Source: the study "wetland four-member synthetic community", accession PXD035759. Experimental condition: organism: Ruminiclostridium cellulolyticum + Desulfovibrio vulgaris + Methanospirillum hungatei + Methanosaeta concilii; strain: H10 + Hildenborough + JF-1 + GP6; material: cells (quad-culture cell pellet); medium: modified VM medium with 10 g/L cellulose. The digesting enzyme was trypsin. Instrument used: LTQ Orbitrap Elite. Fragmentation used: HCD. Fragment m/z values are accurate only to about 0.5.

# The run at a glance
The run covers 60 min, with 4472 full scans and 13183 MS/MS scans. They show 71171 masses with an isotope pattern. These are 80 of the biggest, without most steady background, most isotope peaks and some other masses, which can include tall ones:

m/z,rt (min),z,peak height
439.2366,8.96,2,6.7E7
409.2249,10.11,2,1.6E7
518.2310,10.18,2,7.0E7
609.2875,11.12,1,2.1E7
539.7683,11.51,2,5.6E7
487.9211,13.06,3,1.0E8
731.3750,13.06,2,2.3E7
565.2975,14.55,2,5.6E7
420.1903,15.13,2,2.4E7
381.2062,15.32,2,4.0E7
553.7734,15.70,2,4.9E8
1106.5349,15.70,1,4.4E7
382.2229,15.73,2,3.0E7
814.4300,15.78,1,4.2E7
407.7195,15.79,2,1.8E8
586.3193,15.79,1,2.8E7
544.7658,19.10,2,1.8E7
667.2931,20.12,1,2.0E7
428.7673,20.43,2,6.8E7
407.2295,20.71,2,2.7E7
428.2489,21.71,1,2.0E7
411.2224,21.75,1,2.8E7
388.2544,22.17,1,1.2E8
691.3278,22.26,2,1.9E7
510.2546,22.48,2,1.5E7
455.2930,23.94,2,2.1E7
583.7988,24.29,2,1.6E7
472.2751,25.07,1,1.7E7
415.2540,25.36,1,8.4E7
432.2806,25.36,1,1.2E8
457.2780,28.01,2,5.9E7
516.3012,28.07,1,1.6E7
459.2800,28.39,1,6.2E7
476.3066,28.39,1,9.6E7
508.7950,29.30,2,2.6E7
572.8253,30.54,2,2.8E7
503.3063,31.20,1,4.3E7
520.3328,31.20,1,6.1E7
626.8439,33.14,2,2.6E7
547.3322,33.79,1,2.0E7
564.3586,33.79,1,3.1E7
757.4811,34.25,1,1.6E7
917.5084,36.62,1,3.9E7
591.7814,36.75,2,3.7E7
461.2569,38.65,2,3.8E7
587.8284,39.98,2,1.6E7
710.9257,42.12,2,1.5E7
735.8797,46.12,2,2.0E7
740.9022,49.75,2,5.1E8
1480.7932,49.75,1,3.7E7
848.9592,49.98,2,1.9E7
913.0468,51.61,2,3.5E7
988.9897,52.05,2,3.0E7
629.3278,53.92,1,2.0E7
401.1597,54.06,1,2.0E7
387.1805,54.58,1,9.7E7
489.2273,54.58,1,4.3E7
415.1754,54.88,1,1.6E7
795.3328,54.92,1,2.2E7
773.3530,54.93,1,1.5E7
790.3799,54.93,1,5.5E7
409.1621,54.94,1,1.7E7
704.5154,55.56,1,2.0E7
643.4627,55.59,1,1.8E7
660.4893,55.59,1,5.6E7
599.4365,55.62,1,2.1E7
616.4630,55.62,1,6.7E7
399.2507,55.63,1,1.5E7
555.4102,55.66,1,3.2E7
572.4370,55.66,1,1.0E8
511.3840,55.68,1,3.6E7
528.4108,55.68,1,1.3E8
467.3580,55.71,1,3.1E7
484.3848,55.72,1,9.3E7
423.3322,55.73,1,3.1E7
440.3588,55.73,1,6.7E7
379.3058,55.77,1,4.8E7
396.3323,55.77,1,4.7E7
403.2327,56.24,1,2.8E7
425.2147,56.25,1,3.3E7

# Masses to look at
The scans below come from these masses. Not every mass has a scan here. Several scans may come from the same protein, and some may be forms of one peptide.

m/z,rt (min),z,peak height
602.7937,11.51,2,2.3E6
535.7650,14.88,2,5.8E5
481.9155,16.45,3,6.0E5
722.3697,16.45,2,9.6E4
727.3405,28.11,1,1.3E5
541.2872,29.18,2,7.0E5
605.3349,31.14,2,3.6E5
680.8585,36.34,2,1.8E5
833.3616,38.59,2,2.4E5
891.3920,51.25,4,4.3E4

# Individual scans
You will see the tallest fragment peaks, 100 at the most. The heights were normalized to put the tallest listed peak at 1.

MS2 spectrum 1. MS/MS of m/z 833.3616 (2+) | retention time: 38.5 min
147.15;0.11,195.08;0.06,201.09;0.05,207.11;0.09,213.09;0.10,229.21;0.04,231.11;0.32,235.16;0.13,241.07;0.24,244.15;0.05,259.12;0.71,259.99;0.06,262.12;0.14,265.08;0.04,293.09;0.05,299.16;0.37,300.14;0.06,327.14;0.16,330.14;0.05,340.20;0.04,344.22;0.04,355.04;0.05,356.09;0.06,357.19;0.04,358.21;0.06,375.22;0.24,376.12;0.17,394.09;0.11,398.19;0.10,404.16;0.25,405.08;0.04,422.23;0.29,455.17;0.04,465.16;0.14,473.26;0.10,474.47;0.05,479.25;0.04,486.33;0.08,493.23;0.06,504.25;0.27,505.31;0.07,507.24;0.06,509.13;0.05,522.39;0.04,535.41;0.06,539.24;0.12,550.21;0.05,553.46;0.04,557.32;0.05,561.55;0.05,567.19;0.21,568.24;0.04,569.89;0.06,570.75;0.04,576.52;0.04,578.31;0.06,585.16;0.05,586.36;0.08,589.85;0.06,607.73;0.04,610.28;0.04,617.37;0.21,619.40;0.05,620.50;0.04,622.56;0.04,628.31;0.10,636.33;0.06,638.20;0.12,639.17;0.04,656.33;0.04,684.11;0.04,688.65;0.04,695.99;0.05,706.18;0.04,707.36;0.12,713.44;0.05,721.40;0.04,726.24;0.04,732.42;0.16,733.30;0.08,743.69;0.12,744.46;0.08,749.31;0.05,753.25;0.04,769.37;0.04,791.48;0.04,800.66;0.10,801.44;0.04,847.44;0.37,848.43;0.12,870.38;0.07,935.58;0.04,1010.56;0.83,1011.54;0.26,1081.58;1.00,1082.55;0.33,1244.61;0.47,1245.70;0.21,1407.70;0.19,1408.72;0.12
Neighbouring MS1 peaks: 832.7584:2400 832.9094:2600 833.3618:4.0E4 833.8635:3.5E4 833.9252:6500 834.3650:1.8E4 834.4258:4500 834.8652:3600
Labelled peaks:
- 147.15: y1
- 262.12: y2
- 375.22: y3
- 504.25: y4
- 617.37: y5
- 732.42: y6
- 847.44: y7
- 1010.56: y8
- 1081.58: y9
- 1244.61: y10
- 1407.70: y11
- 259.12: b2
- 422.23: b3
- 585.16: b4
- 656.33: b5
- 244.15: y2-H2O
- 486.33: y4-H2O
- 241.07: b2-H2O
- 404.16: b3-H2O
- 567.19: b4-H2O
- 638.20: b5-H2O
- 231.11: a2
- 394.09: a3
- 557.32: a4
- 628.31: a5
- 405.08: b3-H2O iso1
- 505.31: y4 iso1
- 639.17: b5-H2O iso1
- 733.30: y6 iso1
- 848.43: y7 iso1
- 1011.54: y8 iso1
- 1082.55: y9 iso1
- 1245.70: y10 iso1
- 1408.72: y11 iso1
Possible identities:
#1 EEYYAYDDIELDK [0.99]
From: DNA gyrase subunit B (gyrB, B8I3R7)

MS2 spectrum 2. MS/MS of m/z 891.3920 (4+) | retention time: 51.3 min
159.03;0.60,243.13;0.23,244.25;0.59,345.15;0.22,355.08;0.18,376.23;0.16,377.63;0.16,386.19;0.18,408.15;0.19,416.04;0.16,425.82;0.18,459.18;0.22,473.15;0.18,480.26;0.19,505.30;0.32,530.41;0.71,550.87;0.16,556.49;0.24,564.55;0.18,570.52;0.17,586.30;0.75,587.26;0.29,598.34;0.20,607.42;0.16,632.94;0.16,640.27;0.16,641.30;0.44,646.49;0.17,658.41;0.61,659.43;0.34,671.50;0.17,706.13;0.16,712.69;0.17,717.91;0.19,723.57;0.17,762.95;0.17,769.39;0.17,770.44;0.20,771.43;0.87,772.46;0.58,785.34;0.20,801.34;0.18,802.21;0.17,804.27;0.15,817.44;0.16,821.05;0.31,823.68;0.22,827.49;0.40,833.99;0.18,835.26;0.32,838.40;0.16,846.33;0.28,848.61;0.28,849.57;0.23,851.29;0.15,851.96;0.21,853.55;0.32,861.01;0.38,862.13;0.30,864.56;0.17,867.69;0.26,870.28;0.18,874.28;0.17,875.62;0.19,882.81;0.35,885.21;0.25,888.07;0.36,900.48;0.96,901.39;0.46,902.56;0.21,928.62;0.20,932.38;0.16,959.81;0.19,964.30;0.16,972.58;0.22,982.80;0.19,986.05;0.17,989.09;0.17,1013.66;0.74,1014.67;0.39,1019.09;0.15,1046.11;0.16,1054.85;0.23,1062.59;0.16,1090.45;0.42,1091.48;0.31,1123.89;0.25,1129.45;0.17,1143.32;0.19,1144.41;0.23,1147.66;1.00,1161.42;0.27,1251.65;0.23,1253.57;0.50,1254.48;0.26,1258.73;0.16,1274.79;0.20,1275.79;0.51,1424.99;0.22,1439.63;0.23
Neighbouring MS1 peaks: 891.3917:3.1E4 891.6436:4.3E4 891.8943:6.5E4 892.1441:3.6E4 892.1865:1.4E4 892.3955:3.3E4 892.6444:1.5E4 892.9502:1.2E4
Labelled peaks: nothing assigned
Possible identities: unknown

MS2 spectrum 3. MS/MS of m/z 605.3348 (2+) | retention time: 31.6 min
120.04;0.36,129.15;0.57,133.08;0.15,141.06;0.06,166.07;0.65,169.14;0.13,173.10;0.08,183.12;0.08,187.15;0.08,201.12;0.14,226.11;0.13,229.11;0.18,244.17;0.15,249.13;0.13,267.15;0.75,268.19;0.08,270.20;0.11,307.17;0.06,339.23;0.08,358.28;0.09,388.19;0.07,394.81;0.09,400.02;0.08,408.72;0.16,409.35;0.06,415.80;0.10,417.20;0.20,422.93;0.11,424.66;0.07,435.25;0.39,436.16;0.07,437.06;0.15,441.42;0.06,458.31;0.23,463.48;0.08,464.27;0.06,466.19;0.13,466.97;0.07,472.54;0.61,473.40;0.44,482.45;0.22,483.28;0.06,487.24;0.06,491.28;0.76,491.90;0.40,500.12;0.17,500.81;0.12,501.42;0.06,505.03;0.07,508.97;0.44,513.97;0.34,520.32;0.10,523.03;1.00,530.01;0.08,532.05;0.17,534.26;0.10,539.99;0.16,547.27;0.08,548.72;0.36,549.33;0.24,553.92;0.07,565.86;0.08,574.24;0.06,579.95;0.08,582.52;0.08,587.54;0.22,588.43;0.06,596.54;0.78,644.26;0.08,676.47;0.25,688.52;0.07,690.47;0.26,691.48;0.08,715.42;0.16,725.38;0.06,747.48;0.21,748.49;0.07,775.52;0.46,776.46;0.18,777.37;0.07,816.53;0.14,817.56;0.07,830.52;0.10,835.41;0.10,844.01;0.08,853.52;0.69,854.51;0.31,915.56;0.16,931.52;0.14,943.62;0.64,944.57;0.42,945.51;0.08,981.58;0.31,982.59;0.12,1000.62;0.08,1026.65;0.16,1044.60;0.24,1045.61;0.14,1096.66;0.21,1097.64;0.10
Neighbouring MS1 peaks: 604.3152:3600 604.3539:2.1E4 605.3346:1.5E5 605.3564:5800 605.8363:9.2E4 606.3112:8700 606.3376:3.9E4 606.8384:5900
Labelled peaks: nothing assigned
Possible identities: no peptide assigned

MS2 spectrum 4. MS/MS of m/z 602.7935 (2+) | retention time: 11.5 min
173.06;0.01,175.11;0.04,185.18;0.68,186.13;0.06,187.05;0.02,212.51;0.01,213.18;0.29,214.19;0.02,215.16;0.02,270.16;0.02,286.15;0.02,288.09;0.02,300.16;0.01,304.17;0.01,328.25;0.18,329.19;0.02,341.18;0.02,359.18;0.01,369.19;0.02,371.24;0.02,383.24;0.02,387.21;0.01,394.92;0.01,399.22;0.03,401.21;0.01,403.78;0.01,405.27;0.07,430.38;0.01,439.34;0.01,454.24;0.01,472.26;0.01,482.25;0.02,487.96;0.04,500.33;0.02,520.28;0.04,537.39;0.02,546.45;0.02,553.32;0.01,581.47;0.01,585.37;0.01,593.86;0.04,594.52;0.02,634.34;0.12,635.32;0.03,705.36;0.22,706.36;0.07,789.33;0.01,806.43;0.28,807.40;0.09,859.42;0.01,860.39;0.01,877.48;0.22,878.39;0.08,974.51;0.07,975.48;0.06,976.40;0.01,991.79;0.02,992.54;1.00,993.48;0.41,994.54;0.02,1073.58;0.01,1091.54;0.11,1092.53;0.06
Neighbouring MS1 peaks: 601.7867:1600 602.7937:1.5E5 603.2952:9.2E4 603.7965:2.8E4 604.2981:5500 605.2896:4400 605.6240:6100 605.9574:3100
Labelled peaks:
- 175.11: y1
- 405.27: y3
- 520.28: y4
- 634.34: y5
- 705.36: y6
- 806.43: y7
- 877.48: y8
- 992.54: y9
- 1091.54: y10
- 213.18: b2
- 328.25: b3
- 399.22: b4
- 286.15: y2-H2O
- 974.51: y9-H2O
- 537.39: y10-H2O(2+)
- 185.18: a2
- 371.24: a4
- 593.86: parent-H2O(2+)
- 635.32: y5 iso1
- 706.36: y6 iso1
- 807.40: y7 iso1
- 878.39: y8 iso1
- 993.48: y9 iso1
- 1092.53: y10 iso1
Possible identities:
#1 IVDATANDTER [0.99]
From: Putative aminopeptidase (Ccel_3459, B8I284)

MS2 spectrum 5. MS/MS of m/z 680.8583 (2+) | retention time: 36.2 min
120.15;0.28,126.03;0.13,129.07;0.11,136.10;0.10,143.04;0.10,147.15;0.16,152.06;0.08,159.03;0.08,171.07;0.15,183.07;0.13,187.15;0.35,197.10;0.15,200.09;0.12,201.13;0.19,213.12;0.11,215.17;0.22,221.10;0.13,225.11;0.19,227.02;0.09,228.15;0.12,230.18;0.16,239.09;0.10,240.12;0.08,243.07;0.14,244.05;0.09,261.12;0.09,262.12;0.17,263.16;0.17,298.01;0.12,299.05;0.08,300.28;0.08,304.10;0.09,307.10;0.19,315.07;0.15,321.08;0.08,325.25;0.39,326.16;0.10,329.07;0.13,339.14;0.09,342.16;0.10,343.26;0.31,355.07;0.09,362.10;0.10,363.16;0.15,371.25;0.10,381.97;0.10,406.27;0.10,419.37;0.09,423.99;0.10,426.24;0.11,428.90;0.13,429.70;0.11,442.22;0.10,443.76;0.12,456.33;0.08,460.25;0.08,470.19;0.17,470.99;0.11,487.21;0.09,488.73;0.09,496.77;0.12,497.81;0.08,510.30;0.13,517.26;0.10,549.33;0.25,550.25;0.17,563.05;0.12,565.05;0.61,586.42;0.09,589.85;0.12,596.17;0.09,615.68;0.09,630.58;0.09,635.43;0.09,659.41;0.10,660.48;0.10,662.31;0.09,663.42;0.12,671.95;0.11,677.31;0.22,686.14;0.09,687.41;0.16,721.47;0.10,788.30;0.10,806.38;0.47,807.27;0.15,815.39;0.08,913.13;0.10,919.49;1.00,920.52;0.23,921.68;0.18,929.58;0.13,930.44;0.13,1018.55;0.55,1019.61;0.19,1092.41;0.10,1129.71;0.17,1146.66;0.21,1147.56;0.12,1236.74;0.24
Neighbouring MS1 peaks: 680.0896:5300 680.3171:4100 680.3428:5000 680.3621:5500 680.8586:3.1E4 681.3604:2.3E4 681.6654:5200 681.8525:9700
Labelled peaks:
- 147.15: y1
- 262.12: y2
- 363.16: y3
- 549.33: y4
- 677.31: y5
- 806.38: y6
- 919.49: y7
- 460.25: y7(2+)
- 1018.55: y8
- 1146.66: y9
- 215.17: b2
- 343.26: b3
- 442.22: b4
- 565.05: y9-H2O(2+)
- 197.10: b2-H2O
- 325.25: b3-H2O
- 187.15: a2
- 671.95: parent-H2O(2+)
- 159.03: imm(W)
- 807.27: y6 iso1
- 920.52: y7 iso1
- 1019.61: y8 iso1
- 1147.56: y9 iso1
Possible identities:
#1 LTQVLEQWTDK [0.99]
From: Diaminopimelate decarboxylase (lysA, B8I697)

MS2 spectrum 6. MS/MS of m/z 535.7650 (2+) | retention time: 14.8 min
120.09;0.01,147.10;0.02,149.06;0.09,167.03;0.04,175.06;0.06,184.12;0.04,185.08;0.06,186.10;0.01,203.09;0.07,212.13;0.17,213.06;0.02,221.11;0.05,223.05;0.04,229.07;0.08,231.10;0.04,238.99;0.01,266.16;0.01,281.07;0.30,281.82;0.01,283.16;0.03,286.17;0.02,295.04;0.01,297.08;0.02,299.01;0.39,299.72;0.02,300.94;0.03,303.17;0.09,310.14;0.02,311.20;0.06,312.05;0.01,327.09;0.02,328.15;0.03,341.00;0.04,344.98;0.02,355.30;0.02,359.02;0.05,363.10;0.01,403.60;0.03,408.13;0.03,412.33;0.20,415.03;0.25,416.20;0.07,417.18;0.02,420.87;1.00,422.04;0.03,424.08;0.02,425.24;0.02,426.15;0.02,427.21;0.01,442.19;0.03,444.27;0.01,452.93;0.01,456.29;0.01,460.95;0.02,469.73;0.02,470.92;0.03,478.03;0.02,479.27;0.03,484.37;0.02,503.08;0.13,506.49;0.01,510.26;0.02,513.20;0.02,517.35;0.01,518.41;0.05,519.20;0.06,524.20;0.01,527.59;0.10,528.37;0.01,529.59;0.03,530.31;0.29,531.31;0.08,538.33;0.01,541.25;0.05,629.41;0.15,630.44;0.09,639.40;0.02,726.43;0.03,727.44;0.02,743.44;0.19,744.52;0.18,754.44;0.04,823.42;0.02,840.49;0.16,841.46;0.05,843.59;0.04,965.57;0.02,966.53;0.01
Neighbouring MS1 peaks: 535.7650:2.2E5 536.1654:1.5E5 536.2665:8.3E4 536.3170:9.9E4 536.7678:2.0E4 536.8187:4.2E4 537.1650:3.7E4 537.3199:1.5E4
Labelled peaks:
- 175.06: y1
- 303.17: y2
- 530.31: y4
- 629.41: y5
- 743.44: y6
- 840.49: y7
- 420.87: y7(2+)
- 231.10: b2
- 328.15: b3
- 442.19: b4
- 541.25: b5
- 726.43: y6-NH3
- 203.09: a2
- 527.59: parent-NH3(2+)
- 531.31: y4 iso1
- 841.46: y7 iso1
Possible identities:
#1 DDPNVNIQR [0.99]
From: DNA gyrase subunit B (gyrB, B8I3R7)

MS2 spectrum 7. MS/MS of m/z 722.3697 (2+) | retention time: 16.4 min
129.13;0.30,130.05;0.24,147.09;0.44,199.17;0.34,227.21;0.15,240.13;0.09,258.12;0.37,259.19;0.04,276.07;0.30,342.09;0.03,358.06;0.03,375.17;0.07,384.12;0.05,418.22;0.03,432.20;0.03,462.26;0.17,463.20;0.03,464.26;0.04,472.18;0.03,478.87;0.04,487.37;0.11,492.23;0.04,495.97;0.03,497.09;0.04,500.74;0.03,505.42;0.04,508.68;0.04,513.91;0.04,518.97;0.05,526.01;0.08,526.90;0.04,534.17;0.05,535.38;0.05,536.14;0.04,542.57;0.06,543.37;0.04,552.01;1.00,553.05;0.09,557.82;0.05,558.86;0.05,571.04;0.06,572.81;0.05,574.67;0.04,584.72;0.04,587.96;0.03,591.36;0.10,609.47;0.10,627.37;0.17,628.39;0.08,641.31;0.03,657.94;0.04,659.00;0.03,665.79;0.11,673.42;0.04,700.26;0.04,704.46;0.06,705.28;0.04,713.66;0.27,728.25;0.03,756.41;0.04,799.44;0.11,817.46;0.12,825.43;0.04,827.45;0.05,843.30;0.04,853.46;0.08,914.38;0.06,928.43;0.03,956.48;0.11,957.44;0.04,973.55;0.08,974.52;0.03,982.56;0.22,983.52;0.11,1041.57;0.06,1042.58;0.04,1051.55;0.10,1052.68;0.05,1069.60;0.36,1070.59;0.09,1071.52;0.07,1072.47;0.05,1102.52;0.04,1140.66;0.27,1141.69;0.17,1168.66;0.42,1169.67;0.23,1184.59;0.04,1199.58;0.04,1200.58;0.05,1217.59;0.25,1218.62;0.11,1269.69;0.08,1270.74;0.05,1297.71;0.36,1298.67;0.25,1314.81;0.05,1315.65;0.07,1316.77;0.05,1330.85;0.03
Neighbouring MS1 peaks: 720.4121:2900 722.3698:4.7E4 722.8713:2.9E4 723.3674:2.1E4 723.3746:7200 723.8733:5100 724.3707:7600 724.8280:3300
Labelled peaks:
- 147.09: y1
- 276.07: y2
- 375.17: y3
- 462.26: y4
- 591.36: y5
- 817.46: y7
- 973.55: y8
- 487.37: y8(2+)
- 1102.52: y9
- 552.01: y9(2+)
- 1217.59: y10
- 665.79: y11(2+)
- 227.21: b2
- 627.37: b5
- 853.46: b7
- 982.56: b8
- 1069.60: b9
- 1168.66: b10
- 1297.71: b11
- 129.13: y1-H2O
- 799.44: y7-H2O
- 956.48: y8-NH3
- 1199.58: y10-H2O
- 1200.58: y10-NH3
- 1051.55: b9-H2O
- 199.17: a2
- 825.43: a7
- 1041.57: a9
- 1140.66: a10
- 1269.69: a11
- 609.47: b5-H2O or y10(2+)
- 713.66: parent-H2O(2+)
- 463.20: y4 iso1
- 628.39: b5 iso1
- 957.44: y8-NH3 iso1
- 974.52: y8 iso1
- 983.52: b8 iso1
- 1052.68: b9-H2O iso1
- 1070.59: b9 iso1
- 1169.67: b10 iso1
- 1218.62: y10 iso1
- 1298.67: b11 iso1
Possible identities:
#1 LIDERPEESVEK [0.99]
From: DNA gyrase subunit B (gyrB, B8I3R7)

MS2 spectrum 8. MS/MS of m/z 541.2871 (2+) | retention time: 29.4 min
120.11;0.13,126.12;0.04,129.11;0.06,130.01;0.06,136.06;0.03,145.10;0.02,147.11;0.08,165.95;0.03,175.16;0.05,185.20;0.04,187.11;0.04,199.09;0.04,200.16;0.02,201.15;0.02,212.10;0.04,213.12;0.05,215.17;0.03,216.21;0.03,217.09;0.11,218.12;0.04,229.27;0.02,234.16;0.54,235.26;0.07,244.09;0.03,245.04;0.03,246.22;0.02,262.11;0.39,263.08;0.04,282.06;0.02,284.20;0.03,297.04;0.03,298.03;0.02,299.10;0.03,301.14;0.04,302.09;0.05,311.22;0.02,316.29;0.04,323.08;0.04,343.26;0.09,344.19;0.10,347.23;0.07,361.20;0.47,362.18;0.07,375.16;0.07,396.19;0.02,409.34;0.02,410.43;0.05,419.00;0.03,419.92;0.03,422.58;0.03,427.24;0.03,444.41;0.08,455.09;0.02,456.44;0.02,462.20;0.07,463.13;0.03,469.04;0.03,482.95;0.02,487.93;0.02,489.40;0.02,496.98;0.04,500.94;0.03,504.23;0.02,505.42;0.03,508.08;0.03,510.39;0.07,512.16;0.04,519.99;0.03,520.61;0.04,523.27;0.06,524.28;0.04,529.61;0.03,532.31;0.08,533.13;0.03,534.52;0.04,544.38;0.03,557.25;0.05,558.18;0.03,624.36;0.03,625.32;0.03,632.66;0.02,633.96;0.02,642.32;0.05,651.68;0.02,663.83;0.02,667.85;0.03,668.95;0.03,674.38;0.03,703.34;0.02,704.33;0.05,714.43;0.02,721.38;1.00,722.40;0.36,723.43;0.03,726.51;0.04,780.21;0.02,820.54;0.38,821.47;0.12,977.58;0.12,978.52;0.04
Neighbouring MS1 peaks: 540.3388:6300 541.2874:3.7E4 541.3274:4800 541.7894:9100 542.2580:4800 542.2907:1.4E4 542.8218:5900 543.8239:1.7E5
Labelled peaks:
- 147.11: y1
- 347.23: y3
- 510.39: y4
- 624.36: y5
- 721.38: y6
- 820.54: y7
- 262.11: b2
- 361.20: b3
- 129.11: y1-H2O
- 703.34: y6-H2O
- 704.33: y6-NH3
- 244.09: b2-H2O
- 343.26: b3-H2O
- 344.19: b3-NH3
- 234.16: a2
- 120.11: imm(F)
- 136.06: imm(Y)
- 362.18: b3 iso1
- 722.40: y6 iso1
- 821.47: y7 iso1
Possible identities:
#1 NFVPNYSIK [0.80]
#2 NFVPNYISK [0.20]
The peaks leave doubt about the order of one residue pair.
From: Diaminopimelate decarboxylase (lysA, B8I697), if the peptide is right

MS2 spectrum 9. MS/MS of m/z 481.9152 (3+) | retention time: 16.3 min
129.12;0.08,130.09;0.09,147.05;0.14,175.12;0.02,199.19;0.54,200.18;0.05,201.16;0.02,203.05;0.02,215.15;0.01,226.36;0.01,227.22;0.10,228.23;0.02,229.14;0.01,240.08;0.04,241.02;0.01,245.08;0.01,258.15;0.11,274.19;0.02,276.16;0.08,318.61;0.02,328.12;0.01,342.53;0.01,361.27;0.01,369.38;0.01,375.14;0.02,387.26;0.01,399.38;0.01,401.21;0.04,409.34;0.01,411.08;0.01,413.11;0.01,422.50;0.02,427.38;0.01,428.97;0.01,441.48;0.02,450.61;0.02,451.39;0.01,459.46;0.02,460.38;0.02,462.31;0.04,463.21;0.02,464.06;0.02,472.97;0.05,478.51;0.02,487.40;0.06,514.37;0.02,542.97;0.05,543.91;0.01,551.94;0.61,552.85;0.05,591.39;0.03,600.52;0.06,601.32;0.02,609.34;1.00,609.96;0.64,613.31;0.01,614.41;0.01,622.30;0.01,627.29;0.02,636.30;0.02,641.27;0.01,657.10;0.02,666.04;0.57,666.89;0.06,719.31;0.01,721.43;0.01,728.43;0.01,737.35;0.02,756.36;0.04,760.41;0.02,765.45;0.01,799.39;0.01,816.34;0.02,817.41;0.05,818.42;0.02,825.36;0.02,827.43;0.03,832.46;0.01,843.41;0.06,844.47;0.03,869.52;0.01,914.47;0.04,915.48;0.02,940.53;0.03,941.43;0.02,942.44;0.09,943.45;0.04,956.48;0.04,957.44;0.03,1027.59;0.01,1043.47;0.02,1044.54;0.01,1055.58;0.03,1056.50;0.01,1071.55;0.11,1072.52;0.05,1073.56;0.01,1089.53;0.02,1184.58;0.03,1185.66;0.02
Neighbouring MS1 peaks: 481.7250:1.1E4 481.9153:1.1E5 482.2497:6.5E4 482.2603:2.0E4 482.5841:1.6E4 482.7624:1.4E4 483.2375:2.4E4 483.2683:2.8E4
Same neutral mass as scan 7, at another charge and at about the same time. The peaks in common include that scan's y1, y2, y4, y5, y7, y8(2+), y9(2+) and y11(2+).
Labelled peaks:
- 147.05: y1
- 276.16: y2
- 462.31: y4
- 591.39: y5
- 817.41: y7
- 487.40: y8(2+)
- 551.94: y9(2+)
- 609.34: y10(2+)
- 666.04: y11(2+)
- 227.22: b2
- 129.12: y1-H2O
- 130.09: y1-NH3
- 258.15: y2-H2O
- 956.48: y8-NH3
- 199.19: a2
- 818.42: y7 iso1
- 957.44: y8-NH3 iso1
Possible identities:
#1 LIDERPEESVEK [0.99]
From: DNA gyrase subunit B (gyrB, B8I3R7)

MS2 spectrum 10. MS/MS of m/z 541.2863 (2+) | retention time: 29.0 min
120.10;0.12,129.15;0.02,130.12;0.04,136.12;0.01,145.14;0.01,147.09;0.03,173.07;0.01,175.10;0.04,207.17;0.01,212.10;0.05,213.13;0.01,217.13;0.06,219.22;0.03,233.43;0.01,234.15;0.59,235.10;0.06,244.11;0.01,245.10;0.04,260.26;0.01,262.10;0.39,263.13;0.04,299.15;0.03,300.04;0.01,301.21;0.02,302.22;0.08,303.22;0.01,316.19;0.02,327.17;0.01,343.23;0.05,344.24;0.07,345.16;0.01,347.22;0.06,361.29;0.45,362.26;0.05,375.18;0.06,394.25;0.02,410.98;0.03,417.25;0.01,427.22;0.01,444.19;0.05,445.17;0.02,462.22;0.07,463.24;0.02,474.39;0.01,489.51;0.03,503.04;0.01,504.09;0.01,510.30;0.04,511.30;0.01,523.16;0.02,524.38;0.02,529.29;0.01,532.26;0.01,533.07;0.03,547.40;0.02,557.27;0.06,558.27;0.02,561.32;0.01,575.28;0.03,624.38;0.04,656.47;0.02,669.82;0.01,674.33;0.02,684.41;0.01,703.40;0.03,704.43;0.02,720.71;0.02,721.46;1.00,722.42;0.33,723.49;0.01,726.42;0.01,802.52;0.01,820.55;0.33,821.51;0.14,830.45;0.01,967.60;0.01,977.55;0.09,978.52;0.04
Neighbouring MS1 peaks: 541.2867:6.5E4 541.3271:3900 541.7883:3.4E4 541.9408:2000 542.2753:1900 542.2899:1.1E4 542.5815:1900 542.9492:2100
Labelled peaks:
- 147.09: y1
- 347.22: y3
- 510.30: y4
- 624.38: y5
- 721.46: y6
- 820.55: y7
- 262.10: b2
- 129.15: y1-H2O
- 130.12: y1-NH3
- 703.40: y6-H2O
- 245.10: b2-NH3
- 343.23: b3-H2O
- 344.24: b3-NH3
- 234.15: a2
- 361.29: b3 or y6(2+)
- 120.10: imm(F)
- 511.30: y4 iso1
- 722.42: y6 iso1
- 821.51: y7 iso1
Possible identities:
#1 NFVPNYSIK [0.95]
From: Diaminopimelate decarboxylase (lysA, B8I697)

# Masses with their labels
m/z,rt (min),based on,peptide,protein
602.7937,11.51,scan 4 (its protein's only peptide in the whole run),IVDATANDTER,Putative aminopeptidase (B8I284) (rests on one peptide)
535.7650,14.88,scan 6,DDPNVNIQR,gyrB
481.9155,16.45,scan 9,LIDERPEESVEK,gyrB
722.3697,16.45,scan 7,LIDERPEESVEK,gyrB
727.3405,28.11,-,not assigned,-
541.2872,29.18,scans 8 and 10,NFVPNYSIK,lysA
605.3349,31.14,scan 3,not assigned,-
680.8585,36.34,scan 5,LTQVLEQWTDK,lysA
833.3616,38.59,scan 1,EEYYAYDDIELDK,gyrB
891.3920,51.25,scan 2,not assigned,-

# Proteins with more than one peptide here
- Scans 1, 6, 7 and 9: 3 peptides of DNA gyrase subunit B (gyrB, B8I3R7). These scans cover residues 208-219, 546-558 and 568-576 of its 642 residues.
- Scans 5 and 10: 2 peptides of Diaminopimelate decarboxylase (lysA, B8I697). These scans cover residues 51-59 and 251-261 of its 416 residues. Scan 8 may belong here too.